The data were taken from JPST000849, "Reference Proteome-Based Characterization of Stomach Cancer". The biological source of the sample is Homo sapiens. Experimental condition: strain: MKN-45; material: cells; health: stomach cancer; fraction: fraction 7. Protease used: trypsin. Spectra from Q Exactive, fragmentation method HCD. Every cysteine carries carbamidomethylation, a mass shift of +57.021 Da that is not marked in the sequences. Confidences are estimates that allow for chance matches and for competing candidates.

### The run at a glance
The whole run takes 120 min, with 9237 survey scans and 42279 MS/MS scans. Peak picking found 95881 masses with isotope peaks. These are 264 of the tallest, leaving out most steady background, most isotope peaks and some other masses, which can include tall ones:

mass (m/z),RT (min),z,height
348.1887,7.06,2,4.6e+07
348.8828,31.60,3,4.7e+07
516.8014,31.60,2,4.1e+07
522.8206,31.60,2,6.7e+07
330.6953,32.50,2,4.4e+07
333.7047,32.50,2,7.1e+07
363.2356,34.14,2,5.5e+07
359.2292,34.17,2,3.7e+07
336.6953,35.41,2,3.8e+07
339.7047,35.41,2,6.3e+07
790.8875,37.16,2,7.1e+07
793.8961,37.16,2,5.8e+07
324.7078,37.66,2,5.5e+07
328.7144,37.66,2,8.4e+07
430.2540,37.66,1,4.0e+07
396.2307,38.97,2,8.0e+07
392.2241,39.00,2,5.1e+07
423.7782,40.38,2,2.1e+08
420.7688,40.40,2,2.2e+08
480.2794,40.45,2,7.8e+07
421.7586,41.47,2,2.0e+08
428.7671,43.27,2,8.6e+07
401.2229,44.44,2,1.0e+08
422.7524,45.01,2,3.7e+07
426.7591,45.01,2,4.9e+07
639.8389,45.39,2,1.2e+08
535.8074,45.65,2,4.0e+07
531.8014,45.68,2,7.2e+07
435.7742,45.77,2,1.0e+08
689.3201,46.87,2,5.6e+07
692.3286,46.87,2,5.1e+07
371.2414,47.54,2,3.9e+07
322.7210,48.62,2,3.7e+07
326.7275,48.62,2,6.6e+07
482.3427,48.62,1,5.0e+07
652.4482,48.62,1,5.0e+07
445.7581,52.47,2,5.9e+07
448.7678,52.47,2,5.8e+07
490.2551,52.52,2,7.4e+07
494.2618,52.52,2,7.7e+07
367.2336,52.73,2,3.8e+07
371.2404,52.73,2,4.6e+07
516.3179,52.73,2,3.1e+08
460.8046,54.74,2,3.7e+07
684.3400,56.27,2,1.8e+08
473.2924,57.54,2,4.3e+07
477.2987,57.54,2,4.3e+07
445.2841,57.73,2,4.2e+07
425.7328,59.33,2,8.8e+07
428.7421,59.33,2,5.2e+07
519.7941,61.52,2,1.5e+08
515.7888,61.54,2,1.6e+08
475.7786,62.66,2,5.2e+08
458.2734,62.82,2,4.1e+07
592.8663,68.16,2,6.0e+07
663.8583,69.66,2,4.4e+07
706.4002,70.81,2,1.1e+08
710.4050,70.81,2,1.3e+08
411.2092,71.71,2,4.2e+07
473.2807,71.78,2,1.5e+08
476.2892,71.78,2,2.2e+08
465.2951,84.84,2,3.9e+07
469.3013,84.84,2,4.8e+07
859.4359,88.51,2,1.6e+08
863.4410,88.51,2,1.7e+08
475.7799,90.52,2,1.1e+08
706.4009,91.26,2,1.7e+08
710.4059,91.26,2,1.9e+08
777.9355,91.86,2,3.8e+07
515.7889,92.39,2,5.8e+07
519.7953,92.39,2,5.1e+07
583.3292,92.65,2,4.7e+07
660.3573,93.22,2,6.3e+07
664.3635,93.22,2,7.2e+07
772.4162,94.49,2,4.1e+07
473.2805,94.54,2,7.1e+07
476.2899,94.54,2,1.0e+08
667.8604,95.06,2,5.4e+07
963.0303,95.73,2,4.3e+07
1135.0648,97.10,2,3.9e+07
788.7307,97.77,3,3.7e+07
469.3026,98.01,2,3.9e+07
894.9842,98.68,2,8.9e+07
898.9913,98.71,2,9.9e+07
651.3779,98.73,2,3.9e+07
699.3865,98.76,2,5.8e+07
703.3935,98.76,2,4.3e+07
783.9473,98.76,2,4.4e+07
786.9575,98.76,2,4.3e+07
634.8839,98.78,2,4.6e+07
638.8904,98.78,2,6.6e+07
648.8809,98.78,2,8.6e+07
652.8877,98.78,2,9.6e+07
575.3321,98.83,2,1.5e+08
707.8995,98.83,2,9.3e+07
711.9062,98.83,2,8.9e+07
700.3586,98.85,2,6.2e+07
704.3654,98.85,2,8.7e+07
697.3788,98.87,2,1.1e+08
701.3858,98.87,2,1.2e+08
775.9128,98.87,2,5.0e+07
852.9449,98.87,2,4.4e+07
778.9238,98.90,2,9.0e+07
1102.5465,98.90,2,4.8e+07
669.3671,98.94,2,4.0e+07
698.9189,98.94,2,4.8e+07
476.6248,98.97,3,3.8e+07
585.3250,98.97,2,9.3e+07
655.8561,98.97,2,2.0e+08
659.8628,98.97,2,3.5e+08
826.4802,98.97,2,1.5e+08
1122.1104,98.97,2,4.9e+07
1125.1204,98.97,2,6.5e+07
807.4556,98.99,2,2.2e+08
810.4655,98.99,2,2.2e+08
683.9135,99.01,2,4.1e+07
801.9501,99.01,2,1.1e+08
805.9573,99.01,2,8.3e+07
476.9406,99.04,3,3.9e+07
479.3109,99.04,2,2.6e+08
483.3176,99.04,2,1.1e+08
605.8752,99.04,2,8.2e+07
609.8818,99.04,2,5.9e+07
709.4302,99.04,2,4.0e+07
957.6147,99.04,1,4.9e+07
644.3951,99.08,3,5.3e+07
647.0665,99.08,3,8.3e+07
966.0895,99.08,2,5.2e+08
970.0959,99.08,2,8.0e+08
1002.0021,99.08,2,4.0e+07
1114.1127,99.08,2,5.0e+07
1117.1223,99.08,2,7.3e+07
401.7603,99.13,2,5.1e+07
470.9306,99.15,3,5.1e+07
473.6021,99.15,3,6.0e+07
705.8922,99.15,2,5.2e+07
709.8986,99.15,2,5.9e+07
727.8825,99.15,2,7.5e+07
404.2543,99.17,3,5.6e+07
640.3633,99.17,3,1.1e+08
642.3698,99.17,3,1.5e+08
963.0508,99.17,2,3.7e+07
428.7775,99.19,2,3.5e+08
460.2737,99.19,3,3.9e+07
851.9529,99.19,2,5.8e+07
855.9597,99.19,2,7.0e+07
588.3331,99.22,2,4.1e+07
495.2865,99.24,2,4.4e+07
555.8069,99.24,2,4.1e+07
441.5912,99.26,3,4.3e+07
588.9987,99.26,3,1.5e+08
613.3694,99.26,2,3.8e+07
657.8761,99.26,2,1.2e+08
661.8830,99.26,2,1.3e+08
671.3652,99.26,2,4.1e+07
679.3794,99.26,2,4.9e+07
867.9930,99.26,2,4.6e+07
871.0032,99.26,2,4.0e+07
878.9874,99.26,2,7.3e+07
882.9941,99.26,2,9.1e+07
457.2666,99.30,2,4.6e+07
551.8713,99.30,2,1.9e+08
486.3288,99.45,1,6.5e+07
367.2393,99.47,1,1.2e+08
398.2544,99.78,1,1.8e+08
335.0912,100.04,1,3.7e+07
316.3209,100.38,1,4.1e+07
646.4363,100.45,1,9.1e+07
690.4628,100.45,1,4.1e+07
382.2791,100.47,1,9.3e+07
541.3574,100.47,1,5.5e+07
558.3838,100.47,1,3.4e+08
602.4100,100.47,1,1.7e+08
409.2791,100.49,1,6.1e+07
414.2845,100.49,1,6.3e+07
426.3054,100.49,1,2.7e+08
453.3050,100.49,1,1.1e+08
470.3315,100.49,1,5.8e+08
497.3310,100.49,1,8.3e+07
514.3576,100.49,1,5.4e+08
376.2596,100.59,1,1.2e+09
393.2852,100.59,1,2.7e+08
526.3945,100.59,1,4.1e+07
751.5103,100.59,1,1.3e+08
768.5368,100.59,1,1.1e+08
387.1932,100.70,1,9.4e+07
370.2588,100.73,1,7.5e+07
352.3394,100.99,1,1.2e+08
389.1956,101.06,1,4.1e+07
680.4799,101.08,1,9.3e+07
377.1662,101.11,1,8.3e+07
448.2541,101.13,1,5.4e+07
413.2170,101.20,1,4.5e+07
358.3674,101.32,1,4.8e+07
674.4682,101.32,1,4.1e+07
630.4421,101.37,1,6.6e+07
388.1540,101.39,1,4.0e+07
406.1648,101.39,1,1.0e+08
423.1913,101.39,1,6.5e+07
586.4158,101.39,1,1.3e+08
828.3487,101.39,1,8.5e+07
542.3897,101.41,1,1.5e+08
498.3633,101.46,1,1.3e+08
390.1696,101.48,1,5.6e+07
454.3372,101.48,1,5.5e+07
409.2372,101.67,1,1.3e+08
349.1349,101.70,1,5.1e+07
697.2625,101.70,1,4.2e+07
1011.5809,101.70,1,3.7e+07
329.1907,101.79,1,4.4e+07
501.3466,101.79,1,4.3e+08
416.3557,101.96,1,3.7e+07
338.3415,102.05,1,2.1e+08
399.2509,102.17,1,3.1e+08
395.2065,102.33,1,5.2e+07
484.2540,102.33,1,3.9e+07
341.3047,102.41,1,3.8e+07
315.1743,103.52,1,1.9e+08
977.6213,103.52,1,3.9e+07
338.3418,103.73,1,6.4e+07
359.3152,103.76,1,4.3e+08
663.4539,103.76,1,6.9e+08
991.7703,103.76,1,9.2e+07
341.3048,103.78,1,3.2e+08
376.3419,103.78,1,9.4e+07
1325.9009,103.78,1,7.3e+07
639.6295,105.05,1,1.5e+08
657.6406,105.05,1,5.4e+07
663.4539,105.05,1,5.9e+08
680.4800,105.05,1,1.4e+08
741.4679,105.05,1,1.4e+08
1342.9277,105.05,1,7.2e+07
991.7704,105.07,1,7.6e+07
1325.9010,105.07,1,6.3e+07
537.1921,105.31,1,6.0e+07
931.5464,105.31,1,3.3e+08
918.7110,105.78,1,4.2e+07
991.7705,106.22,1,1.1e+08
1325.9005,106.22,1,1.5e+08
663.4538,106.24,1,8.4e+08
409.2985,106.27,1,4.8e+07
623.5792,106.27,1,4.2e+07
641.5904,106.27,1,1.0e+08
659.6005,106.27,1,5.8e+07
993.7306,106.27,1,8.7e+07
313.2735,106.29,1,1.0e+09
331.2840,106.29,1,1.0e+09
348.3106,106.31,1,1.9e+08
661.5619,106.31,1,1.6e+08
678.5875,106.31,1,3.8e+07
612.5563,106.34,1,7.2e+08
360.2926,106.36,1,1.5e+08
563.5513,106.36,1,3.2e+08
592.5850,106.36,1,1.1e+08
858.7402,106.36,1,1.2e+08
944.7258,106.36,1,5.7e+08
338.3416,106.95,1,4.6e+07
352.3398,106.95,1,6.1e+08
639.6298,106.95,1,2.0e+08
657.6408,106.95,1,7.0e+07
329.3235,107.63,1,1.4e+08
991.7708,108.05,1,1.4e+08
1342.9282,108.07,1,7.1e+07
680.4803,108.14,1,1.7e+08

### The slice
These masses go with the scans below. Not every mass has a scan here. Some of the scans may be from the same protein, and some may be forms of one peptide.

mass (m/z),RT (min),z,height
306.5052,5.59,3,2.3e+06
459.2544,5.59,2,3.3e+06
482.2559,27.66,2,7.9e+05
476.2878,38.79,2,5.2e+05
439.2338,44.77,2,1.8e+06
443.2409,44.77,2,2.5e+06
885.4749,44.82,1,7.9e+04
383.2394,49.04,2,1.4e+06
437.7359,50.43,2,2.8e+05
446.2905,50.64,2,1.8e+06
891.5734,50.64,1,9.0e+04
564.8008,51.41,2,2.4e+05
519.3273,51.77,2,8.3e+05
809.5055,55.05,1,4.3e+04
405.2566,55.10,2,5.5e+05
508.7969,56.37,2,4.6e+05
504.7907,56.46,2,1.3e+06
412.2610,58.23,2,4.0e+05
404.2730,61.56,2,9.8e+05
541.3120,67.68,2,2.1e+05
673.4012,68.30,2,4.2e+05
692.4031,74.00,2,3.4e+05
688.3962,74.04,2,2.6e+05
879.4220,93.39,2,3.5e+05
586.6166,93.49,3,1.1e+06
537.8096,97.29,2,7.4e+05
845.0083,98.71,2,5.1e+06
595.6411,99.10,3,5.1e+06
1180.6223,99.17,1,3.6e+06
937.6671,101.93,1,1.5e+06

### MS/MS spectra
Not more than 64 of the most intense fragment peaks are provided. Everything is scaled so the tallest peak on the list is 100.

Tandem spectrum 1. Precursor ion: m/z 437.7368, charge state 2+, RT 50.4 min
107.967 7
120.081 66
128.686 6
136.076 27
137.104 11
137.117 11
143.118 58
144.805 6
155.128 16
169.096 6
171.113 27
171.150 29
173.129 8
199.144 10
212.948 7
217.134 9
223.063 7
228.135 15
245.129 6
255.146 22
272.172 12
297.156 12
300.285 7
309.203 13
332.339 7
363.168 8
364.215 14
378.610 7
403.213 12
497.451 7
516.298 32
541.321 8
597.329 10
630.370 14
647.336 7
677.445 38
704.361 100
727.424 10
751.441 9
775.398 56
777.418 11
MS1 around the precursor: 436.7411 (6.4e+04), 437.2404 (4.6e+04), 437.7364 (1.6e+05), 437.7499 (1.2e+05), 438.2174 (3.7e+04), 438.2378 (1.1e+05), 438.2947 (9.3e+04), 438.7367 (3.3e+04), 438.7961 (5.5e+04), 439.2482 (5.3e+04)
Suggested sequence: VAGMLMPR (99%)
Assigned peaks:
ion	m/z
y6	704.361
a2	143.118
y7	775.398
y4	516.298
b2	171.113
y2-NH3	255.146
b3	228.135
y3	403.213
y2	272.172
y5	647.336

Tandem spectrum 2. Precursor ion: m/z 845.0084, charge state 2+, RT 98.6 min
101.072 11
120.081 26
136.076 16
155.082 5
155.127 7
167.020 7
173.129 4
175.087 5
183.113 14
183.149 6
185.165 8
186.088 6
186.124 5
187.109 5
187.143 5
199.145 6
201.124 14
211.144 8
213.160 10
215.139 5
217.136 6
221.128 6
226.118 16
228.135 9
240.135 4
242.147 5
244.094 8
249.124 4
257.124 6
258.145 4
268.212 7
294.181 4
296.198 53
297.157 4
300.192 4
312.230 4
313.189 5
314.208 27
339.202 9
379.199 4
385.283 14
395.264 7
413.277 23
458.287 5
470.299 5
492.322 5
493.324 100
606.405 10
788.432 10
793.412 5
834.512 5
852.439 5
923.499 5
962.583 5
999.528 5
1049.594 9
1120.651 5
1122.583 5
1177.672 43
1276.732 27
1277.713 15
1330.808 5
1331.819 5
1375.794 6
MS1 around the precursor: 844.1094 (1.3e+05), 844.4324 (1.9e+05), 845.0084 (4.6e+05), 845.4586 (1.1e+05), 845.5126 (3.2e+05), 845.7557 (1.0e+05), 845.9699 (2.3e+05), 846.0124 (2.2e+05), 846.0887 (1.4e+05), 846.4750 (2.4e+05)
Suggested sequence: VTLVVGASQDIIPQLK[Label:13C(6)15N(2)] (99%)
Assigned peaks:
ion	m/z
y4	493.324
b3-H2O	296.198
y11	1177.672
b3	314.208
y12	1276.732
b4	413.277
PQ internal	226.118
b2	201.124
b2-H2O	183.113
a4	385.283
imm Q	101.072
LV internal	213.160
y5	606.405
IPQ internal	339.202
VGA internal	228.135
QD internal	244.094
LV-CO internal	185.165
IP internal	211.144
y1	155.127
b4-H2O	395.264
y2	268.212
IP-CO internal	183.149
VV internal	199.145
y13	1375.794
y7	834.512
TL internal	215.139
y10	1120.651
y8	962.583
TL-CO internal	187.143
a2	173.129
LVV internal	312.230

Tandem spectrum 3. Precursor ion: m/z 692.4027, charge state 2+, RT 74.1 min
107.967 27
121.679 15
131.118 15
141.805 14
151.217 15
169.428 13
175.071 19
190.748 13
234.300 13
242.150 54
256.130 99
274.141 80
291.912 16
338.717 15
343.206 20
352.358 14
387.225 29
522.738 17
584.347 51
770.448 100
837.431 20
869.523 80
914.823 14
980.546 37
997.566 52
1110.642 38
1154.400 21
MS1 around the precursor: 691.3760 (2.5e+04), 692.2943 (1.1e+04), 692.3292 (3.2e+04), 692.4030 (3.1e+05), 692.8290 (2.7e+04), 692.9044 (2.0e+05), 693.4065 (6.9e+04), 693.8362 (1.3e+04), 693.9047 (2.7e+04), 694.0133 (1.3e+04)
Suggested sequence: SSVLQVSVLQSTK[Label:13C(6)15N(2)] (99%)
Assigned peaks:
ion	m/z
y7	770.448
b3-H2O	256.130
b3	274.141
y8	869.523
LQ internal	242.150
y9	997.566
y5	584.347
y10	1110.642
y9-NH3	980.546
b4	387.225
y3	343.206
b2	175.071

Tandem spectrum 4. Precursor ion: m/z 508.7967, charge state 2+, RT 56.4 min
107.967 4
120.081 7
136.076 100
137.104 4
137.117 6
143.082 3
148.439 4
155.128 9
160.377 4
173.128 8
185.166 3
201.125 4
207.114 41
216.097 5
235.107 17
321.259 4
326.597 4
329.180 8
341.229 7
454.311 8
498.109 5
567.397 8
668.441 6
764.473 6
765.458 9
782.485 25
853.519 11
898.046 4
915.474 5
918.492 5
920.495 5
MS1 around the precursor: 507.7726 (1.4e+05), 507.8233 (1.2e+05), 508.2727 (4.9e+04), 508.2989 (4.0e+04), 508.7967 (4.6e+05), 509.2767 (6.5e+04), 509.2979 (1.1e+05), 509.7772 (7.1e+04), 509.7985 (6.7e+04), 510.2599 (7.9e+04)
Suggested sequence: YANTLLSVK[Label:13C(6)15N(2)] (99%)
Assigned peaks:
ion	m/z
imm Y	136.076
a2	207.114
y7	782.485
b2	235.107
y8	853.519
y7-NH3	765.458
y1	155.128
y4	454.311
y5	567.397
LS-CO internal	173.128
NTL internal	329.180
y3	341.229
y1-H2O	137.117
y6	668.441
y7-H2O	764.473
NT internal	216.097
LS internal	201.125

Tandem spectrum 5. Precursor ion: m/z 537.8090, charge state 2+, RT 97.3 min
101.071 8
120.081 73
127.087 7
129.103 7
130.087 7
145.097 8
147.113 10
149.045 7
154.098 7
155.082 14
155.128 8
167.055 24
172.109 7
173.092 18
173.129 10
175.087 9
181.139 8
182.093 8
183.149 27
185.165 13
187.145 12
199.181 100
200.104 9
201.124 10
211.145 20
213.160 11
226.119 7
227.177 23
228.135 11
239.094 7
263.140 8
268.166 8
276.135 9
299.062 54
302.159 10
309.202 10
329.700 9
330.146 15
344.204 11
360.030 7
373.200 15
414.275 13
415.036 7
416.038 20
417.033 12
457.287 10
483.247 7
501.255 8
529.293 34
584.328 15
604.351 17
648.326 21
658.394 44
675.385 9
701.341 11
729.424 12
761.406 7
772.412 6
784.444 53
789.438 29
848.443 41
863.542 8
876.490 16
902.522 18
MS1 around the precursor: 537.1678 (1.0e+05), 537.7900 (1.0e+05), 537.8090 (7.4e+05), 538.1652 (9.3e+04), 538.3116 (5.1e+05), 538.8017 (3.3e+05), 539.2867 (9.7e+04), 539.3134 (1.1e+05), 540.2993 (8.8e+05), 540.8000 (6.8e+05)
Suggested sequence: LISLFQAM[Oxidation]K[Label:13C(6)15N(2)] (99%)
Assigned peaks:
ion	m/z
a2	199.181
imm F	120.081
y7-CH4SO	784.444
y7	848.443
prec-NH3++	529.293
b2	227.177
y5	648.326
y5-CH4SO	584.328
y3	373.200
y2	302.159
y3-CH4SO	309.202
imm Q	101.071
y4	501.255
y1	155.128
y6	761.406
y4-H2O	483.247

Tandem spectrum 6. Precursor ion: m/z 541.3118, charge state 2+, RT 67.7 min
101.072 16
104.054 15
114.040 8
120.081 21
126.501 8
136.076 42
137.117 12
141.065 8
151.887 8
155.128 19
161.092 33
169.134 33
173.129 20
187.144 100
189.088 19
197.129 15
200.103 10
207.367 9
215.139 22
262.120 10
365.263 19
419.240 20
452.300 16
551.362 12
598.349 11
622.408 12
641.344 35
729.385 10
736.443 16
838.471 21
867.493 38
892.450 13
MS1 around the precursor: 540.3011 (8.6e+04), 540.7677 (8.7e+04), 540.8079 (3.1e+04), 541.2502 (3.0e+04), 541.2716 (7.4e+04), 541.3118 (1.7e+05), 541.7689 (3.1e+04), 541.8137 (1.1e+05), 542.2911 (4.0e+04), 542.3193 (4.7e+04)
Suggested sequence: TLMNAVSPLK[Label:13C(6)15N(2)] (99%)
Assigned peaks:
ion	m/z
a2	187.144
y8	867.493
b2	215.139
y1	155.128
y3	365.263
y4	452.300
y7	736.443
imm M	104.054
b2-H2O	197.129
y5	551.362
y6	622.408
y1-H2O	137.117

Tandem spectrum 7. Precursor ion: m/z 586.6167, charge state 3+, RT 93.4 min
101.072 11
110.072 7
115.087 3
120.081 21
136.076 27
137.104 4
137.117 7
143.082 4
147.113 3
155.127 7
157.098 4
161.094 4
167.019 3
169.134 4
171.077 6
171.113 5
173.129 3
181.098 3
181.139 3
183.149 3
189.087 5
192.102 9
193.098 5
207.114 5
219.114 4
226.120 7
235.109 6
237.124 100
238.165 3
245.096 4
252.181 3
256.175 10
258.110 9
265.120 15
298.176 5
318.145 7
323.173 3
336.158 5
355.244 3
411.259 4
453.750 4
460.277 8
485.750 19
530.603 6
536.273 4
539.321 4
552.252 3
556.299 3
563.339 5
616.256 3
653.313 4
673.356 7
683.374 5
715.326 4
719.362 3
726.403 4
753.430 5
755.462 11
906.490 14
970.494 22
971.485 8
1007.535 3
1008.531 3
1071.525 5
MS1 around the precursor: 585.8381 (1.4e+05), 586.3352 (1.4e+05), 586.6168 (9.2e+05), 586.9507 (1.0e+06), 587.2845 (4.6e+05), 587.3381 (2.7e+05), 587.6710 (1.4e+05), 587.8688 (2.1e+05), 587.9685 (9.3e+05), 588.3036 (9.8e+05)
Suggested sequence: TYSTSFTPM[Oxidation]YHAVTK[Label:13C(6)15N(2)] (99%)
Assigned peaks:
ion	m/z
a2	237.124
imm Y	136.076
y8	970.494
imm F	120.081
y8++	485.750
b2	265.120
y8-CH4SO	906.490
y2	256.175
y1-H2O	137.117
imm H	110.072
y1	155.127
TSF-H2O internal	318.145
ST-H2O internal	171.077
SF internal	235.109
SF-CO internal	207.114
ST internal	189.087
TSF internal	336.158
y5	563.339
AV internal	171.113
y6	726.403
y9++	536.273
y8-CH4SO++	453.750
ST-CO internal	161.094
PM[Oxidation] internal	245.096
PM[Oxidation]YHAV internal	715.326
y3	355.244
y2-H2O	238.165
y9-CH4SO isotope	1008.531
PM[Oxidation]YHA internal	616.256
y9-CH4SO	1007.535

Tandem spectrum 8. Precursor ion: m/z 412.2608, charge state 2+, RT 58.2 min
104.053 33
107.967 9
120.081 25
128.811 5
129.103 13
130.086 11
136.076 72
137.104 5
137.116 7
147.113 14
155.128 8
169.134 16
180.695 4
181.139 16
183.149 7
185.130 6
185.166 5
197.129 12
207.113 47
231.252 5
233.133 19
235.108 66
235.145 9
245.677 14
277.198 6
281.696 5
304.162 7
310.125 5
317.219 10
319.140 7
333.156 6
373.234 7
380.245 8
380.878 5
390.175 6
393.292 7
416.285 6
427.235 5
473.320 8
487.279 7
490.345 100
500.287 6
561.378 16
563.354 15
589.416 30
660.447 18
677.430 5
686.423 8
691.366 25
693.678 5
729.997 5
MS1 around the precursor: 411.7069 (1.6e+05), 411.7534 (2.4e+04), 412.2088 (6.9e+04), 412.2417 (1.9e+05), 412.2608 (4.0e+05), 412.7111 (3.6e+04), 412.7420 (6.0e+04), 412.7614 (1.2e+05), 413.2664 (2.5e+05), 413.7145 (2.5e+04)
Suggested sequence: YAVPVLR[Label:13C(6)] (99%)
Assigned peaks:
ion	m/z
y4	490.345
imm Y	136.076
b2	235.108
a2	207.113
y5	589.416
y6	660.447
VP-CO internal	169.134
y1	181.139
y4++	245.677
VP internal	197.129
y4-NH3	473.320
y3	393.292
y2-NH3	277.198

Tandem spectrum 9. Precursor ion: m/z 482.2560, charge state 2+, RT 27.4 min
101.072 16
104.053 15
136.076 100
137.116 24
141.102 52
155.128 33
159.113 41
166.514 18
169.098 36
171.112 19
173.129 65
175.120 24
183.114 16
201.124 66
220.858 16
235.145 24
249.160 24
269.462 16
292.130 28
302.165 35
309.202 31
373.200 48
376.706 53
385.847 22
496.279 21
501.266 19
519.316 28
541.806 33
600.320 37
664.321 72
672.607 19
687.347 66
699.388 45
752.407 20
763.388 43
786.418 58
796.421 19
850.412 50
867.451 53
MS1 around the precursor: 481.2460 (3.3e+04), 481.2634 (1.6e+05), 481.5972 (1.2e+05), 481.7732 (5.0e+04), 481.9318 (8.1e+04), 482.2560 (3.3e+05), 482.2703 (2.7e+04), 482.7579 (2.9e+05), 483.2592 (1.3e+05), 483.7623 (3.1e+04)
Suggested sequence: LSVYQAM[Oxidation]K[Label:13C(6)15N(2)] (99%)
Assigned peaks:
ion	m/z
imm Y	136.076
y5	664.321
b2	201.124
a2	173.129
y7	850.412
y3	373.200
y6-CH4SO	699.388
y6	763.388
y5-CH4SO	600.320
y2	302.165
y1	155.128
y3-CH4SO	309.202
y1-H2O	137.116
y4	501.266
b2-H2O	183.114
imm Q	101.072
imm M	104.053

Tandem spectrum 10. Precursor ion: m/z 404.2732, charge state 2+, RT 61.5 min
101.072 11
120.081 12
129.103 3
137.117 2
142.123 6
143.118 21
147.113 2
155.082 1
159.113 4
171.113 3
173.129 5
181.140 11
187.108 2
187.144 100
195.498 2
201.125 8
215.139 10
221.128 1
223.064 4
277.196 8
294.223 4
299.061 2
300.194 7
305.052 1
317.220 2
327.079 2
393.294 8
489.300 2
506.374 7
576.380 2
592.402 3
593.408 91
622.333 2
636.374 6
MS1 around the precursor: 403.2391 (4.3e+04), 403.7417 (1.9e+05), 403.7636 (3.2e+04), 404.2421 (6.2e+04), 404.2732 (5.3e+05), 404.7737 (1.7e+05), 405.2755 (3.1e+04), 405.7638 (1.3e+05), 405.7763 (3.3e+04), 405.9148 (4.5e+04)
Suggested sequence: TISLVIR[Label:13C(6)] (99%)
Assigned peaks:
ion	m/z
a2	187.144
y5	593.408
y1	181.140
b2	215.139
IS internal	201.125
y3	393.294
y2-NH3	277.196
SLV internal	300.194
y4	506.374
IS-CO internal	173.129
y2	294.223
y5-NH3	576.380

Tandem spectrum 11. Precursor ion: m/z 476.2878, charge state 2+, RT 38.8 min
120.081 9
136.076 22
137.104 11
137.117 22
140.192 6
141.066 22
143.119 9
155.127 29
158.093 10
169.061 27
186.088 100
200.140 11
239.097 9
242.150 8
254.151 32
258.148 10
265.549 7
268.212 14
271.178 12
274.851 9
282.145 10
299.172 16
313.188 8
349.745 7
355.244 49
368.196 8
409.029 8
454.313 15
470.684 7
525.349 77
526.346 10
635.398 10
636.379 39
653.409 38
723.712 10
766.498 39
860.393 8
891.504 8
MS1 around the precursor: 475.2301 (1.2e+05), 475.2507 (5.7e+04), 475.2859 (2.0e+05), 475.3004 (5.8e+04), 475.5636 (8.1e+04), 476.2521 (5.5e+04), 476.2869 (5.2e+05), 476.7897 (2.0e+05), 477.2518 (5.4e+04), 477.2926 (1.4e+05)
Suggested sequence: ANIQAVSLK[Label:13C(6)15N(2)] (99%)
Assigned peaks:
ion	m/z
b2	186.088
y5	525.349
y3	355.244
y7	766.498
y6-NH3	636.379
y6	653.409
y1	155.127
b2-NH3	169.061
y1-H2O	137.117
b3	299.172
y4	454.313
y2	268.212
a3	271.178
b3-NH3	282.145
y6-H2O	635.398
AVS internal	258.148
a2	158.093
IQA internal	313.188
IQ internal	242.150

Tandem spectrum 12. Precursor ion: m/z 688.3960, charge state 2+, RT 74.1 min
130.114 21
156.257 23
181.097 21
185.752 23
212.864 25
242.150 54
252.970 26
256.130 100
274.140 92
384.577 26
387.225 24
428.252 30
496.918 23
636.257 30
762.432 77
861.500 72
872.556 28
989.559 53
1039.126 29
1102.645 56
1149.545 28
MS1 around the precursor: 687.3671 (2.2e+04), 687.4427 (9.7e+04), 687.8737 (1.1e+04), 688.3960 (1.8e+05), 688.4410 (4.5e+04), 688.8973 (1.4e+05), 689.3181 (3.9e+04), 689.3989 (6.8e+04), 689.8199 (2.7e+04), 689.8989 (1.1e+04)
Compared with scan 3, this peptide measures about 8.01 Da lighter. Shared peaks include that scan's b3 and b4. Moved by the same mass: scan 3's y7 to 762.432, y8 to 861.500, y9 to 989.559, y10 to 1102.645.
Suggested sequence: SSVLQVSVLQSTK (90%)
Assigned peaks:
ion	m/z
b3-H2O	256.130
b3	274.140
y7	762.432
y8	861.500
y10	1102.645
LQ internal	242.150
y9	989.559
SVLQ internal	428.252
b4	387.225

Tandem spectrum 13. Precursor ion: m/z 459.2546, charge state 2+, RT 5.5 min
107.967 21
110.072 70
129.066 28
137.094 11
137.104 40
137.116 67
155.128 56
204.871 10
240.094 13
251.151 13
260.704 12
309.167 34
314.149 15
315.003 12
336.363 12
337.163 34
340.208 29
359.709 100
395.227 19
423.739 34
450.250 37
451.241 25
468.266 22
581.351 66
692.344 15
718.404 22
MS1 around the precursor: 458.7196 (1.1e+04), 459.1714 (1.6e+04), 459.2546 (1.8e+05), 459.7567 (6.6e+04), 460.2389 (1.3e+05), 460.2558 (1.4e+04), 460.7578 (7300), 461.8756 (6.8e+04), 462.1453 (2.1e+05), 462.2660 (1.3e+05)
Suggested sequence: AGAHLQGGAK[Label:13C(6)15N(2)] (99%)
Assigned peaks:
ion	m/z
y7++	359.709
imm H	110.072
y1-H2O	137.116
y6	581.351
y1	155.128
b5	450.250
a4	309.167
y9++	423.739
b4	337.163
y4	340.208
b2	129.066
y5-NH3	451.241
y7	718.404
y5	468.266
y8++	395.227
QGGA internal	314.149
b8	692.344
HL internal	251.151

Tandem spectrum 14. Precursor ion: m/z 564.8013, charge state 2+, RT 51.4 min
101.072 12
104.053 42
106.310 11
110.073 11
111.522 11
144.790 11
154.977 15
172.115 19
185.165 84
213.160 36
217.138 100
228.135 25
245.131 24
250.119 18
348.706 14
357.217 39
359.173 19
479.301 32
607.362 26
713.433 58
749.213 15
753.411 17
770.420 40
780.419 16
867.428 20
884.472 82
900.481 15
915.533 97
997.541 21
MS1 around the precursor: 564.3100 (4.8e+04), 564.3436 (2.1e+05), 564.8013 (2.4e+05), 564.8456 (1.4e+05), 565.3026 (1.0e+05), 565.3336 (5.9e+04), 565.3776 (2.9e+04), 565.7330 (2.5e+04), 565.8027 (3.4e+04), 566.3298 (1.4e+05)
Suggested sequence: MLNYQGLQR[Label:13C(6)] (99%)
Assigned peaks:
ion	m/z
a2	217.138
y7	884.472
imm M	104.053
y6	770.420
y4	479.301
y5	607.362
LN internal	228.135
b2	245.131
y8	997.541
y7-NH3	867.428
b3	359.173
imm Q	101.072

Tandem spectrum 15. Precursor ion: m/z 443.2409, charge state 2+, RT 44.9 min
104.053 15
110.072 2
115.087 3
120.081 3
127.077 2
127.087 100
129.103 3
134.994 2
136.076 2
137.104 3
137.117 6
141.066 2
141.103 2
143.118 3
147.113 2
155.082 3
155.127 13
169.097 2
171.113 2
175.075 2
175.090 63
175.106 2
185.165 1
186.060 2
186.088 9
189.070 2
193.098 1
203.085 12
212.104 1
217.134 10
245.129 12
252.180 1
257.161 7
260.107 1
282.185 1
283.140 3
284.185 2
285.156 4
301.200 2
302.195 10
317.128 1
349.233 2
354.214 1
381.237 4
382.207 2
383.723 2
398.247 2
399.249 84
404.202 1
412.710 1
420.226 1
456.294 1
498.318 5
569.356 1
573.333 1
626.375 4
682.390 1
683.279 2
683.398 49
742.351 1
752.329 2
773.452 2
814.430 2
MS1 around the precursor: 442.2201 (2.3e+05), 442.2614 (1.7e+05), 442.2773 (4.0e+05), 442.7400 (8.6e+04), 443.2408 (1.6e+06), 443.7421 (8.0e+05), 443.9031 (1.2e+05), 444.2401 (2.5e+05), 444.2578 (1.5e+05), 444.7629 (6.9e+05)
Suggested sequence: AMGGAVPFK[Label:13C(6)15N(2)] (99%)
Assigned peaks:
ion	m/z
y3	399.249
a2	175.090
y7	683.398
imm M	104.053
y1	155.127
PF internal	245.129
b2	203.085
PF-CO internal	217.134
y2	302.195
GGA internal	186.088
y1-H2O	137.117
y4	498.318
y6	626.375
y3-H2O	381.237
GGAV internal	285.156
imm F	120.081
AV-CO internal	143.118
AV internal	171.113
y2-H2O	284.185
MG internal	189.070
b4	317.128
b3	260.107
y5	569.356

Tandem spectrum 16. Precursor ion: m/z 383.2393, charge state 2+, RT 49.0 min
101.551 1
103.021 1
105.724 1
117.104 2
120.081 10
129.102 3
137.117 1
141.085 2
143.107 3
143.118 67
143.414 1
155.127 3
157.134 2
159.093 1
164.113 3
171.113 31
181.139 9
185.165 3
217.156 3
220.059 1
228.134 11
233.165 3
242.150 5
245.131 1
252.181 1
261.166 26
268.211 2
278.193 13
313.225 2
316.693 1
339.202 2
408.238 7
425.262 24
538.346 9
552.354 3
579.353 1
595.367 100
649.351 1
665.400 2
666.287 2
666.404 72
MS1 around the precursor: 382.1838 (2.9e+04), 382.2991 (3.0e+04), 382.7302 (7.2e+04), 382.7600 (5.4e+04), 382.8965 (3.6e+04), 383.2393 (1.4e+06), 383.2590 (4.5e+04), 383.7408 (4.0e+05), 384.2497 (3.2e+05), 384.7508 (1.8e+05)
Suggested sequence: VAGIFPR[Label:13C(6)] (99%)
Assigned peaks:
ion	m/z
y5	595.367
y6	666.404
a2	143.118
b2	171.113
y2-NH3	261.166
y3	425.262
y2	278.193
b3	228.134
imm F	120.081
y1	181.139
y4	538.346
y3-NH3	408.238
AGI internal	242.150
y1-NH3	164.113
FP internal	245.131

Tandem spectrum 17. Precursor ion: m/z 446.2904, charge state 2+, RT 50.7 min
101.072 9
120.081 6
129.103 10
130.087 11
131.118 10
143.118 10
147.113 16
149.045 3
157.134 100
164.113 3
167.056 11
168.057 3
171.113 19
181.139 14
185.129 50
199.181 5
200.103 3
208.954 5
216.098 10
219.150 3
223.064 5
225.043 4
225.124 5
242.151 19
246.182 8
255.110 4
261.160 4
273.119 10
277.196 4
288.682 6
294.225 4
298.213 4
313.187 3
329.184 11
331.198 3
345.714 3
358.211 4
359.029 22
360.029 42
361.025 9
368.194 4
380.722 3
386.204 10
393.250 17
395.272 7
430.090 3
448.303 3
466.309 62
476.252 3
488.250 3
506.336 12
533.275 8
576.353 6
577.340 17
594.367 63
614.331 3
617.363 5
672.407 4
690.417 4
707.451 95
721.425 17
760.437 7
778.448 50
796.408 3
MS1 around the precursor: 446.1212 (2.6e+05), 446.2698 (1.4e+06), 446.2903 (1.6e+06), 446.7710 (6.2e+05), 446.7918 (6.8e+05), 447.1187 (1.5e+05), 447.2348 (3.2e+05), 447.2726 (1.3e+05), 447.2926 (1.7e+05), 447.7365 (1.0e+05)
Suggested sequence: AILQATLR[Label:13C(6)] (99%)
Assigned peaks:
ion	m/z
a2	157.134
y6	707.451
y5	594.367
y4	466.309
b2	185.129
LQ internal	242.151
y5-NH3	577.340
y1	181.139
imm Q	101.072
y3	395.272
y5-H2O++	288.682
y5-H2O	576.353
y2-NH3	277.196
b3	298.213
y2	294.225
LQA internal	313.187
y1-NH3	164.113
y6-NH3++	345.714
QA internal	200.103
y4-H2O	448.303

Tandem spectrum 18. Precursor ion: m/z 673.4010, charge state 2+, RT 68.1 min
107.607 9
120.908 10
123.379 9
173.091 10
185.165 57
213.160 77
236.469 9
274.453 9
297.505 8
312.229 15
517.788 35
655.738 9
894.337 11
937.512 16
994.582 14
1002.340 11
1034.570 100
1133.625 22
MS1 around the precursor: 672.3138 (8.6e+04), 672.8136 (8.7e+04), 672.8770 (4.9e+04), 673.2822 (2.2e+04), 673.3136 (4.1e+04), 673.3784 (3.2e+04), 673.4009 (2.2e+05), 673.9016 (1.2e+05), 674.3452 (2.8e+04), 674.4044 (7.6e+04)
Suggested sequence: VLVPLAAPSMSVR[Label:13C(6)] (65%); alternatively none of these (35%)
Assigned peaks:
ion	m/z
y10	1034.570
b2	213.160
a2	185.165
y10++	517.788
y11	1133.625
y9	937.512
b3	312.229

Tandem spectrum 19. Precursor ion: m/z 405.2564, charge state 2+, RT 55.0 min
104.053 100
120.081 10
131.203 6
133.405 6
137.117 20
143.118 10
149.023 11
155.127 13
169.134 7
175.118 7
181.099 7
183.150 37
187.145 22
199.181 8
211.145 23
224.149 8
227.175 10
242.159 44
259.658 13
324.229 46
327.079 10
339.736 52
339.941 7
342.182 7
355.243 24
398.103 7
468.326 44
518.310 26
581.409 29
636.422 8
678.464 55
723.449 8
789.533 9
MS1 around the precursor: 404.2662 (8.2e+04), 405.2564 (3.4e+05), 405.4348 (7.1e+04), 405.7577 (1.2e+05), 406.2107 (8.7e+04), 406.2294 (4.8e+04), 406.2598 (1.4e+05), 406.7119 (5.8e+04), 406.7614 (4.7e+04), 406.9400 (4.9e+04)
Suggested sequence: MPILISK[Label:13C(6)15N(2)] (99%)
Assigned peaks:
ion	m/z
imm M	104.053
y6	678.464
y6++	339.736
PIL internal	324.229
y4	468.326
y2	242.159
PI-CO internal	183.150
y5	581.409
y3	355.243
PI internal	211.145
y1-H2O	137.117
y1	155.127
IL internal	227.175
y2-H2O	224.149
IL-CO internal	199.181
b3	342.182

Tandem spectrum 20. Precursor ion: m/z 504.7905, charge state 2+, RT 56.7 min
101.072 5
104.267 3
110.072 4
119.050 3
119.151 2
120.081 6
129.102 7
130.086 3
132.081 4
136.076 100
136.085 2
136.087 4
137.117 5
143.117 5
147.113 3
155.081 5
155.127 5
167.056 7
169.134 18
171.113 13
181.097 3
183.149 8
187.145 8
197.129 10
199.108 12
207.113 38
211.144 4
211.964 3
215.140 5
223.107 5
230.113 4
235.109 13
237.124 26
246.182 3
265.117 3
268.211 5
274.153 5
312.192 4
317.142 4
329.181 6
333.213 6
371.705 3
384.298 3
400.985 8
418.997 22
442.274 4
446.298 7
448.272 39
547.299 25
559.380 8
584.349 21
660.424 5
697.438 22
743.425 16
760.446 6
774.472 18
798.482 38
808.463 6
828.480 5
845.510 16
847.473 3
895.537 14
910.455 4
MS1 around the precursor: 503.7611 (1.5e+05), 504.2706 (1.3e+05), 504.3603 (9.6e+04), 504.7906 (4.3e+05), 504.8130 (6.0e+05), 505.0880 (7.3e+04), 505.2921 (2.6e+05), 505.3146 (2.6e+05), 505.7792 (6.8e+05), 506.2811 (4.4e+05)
Against scan 4, this peptide measures about 8.01 Da lighter. The peaks in common include scan 4's b2. Shifted by that mass: that scan's y1 to 147.113, y3 to 333.213, y4 to 446.298, y5 to 559.380, y6 to 660.424.
Suggested sequence: YANTLLSVK (99%)
Assigned peaks:
ion	m/z
imm Y	136.076
a2	207.113
y7	774.472
y8	845.510
b2	235.109
y5	559.380
y4	446.298
y1-H2O	129.102
y3	333.213
NTL internal	329.181
y4-NH3++	215.140
y6	660.424
y8-NH3	828.480
y1	147.113
y1-NH3	130.086
y2	246.182

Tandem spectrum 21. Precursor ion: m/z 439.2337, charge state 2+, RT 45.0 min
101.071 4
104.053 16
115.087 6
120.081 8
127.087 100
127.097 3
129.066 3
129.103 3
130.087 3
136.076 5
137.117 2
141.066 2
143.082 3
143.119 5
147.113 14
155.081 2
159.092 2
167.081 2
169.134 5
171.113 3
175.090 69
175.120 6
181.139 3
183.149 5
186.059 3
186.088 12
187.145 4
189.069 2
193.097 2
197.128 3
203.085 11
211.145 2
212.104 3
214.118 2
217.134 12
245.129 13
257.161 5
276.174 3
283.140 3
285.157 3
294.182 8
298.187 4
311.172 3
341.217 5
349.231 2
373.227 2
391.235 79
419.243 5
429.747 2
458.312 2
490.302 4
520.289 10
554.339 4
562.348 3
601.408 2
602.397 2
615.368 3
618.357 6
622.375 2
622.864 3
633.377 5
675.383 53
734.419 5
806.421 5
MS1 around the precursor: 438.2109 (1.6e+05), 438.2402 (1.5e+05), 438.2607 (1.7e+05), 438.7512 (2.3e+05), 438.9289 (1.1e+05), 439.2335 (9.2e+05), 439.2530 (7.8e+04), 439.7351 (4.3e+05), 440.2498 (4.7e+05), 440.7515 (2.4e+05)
Relative to scan 15, the neutral mass is about 8.01 Da lighter. Recurring here: scan 15's b2. Moved by the same mass: that scan's y1 to 147.113, y2 to 294.182, y3 to 391.235, y4 to 490.302, y6 to 618.357.
Suggested sequence: AMGGAVPFK (99%)
Assigned peaks:
ion	m/z
y3	391.235
a2	175.090
y7	675.383
imm M	104.053
y1	147.113
PF internal	245.129
GGA internal	186.088
PF-CO internal	217.134
b2	203.085
imm F	120.081
y2	294.182
y6	618.357
y8	806.421
VP-CO internal	169.134
AV-CO internal	143.119
y4	490.302
GA-CO internal	101.071
VP internal	197.128
y1-H2O	129.103
AV internal	171.113
y1-NH3	130.087
GGAV internal	285.157
GA internal	129.066
y3-H2O	373.227
MG internal	189.069

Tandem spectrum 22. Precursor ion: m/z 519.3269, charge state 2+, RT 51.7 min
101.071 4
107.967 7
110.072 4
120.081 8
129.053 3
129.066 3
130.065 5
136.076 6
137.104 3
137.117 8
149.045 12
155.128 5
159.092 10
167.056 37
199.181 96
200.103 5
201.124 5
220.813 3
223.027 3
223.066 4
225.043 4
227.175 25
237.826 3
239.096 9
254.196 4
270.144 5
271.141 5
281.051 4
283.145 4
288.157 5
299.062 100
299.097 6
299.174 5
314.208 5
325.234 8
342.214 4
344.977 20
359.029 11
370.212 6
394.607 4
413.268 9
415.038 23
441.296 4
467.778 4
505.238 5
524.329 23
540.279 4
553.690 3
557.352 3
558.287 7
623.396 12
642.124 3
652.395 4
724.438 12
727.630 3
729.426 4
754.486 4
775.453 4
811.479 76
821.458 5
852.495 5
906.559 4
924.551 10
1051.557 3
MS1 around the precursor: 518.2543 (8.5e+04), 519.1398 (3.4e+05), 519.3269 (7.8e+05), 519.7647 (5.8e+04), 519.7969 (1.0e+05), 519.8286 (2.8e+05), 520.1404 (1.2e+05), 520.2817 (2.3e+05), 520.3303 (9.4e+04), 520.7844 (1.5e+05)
Suggested sequence: LLSTVAQAVK[Label:13C(6)15N(2)] (99%)
Assigned peaks:
ion	m/z
a2	199.181
y8	811.479
b2	227.175
y5	524.329
y7	724.438
y6	623.396
y9	924.551
y3	325.234
y1-H2O	137.117
STV-H2O internal	270.144
y1	155.128
b3	314.208
STV internal	288.157
VAQ internal	299.174
AQA internal	271.141
y2	254.196
imm Q	101.071
y9-H2O	906.559

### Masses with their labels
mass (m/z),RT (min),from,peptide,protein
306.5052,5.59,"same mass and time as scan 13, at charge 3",AGAHLQGGAK[Label:13C(6)15N(2)],GAPDH
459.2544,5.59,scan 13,AGAHLQGGAK[Label:13C(6)15N(2)],GAPDH
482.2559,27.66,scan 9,LSVYQAM[Oxidation]K[Label:13C(6)15N(2)],PLEC
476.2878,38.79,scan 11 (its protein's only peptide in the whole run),ANIQAVSLK[Label:13C(6)15N(2)],CHMP2A (rests on one peptide)
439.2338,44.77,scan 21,AMGGAVPFK,PSPH
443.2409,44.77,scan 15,AMGGAVPFK[Label:13C(6)15N(2)],PSPH
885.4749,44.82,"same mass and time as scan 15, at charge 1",AMGGAVPFK[Label:13C(6)15N(2)],PSPH
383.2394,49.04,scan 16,VAGIFPR[Label:13C(6)],CLPTM1
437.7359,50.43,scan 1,VAGMLMPR,PLEC
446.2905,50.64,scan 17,AILQATLR[Label:13C(6)],AIMP1
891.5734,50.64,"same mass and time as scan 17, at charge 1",AILQATLR[Label:13C(6)],AIMP1
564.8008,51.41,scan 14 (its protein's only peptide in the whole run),MLNYQGLQR[Label:13C(6)],GALC (rests on one peptide)
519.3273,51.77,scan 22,LLSTVAQAVK[Label:13C(6)15N(2)],PDIA5
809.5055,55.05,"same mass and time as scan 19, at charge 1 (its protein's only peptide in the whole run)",MPILISK[Label:13C(6)15N(2)],SNTB2 (or a close relative) (rests on one peptide)
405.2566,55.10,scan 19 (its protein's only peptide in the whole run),MPILISK[Label:13C(6)15N(2)],SNTB2 (or a close relative) (rests on one peptide)
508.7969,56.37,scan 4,YANTLLSVK[Label:13C(6)15N(2)],IQGAP2
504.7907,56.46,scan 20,YANTLLSVK,IQGAP2
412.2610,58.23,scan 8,YAVPVLR[Label:13C(6)],PDIA5
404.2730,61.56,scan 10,TISLVIR[Label:13C(6)],PLEC
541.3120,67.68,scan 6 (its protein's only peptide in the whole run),TLMNAVSPLK[Label:13C(6)15N(2)],WASHC5 (rests on one peptide)
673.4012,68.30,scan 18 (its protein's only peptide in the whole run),VLVPLAAPSMSVR[Label:13C(6)] (uncertain),"CIC, if the peptide is right (rests on one peptide)"
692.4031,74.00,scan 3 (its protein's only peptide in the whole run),SSVLQVSVLQSTK[Label:13C(6)15N(2)],PDE12 (rests on one peptide)
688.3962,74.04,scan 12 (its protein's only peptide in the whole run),SSVLQVSVLQSTK,PDE12 (rests on one peptide)
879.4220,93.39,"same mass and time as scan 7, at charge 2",TYSTSFTPM[Oxidation]YHAVTK[Label:13C(6)15N(2)],GSR
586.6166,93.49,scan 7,TYSTSFTPM[Oxidation]YHAVTK[Label:13C(6)15N(2)],GSR
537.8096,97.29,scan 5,LISLFQAM[Oxidation]K[Label:13C(6)15N(2)],PLEC
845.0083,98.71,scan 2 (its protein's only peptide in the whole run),VTLVVGASQDIIPQLK[Label:13C(6)15N(2)],COMT (rests on one peptide)
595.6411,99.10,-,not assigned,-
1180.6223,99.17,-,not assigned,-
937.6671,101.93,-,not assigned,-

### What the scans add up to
- Scans 1, 5, 9 and 10: 4 peptides of Plectin (PLEC, Q15149). These scans cover residues 2-9, 1227-1233, 4084-4091 and 4159-4167 of its 4684 residues.
- Scans 8 and 22: 2 peptides of Protein disulfide-isomerase A5 (PDIA5, Q14554). These scans cover residues 66-75 and 364-370 of its 519 residues.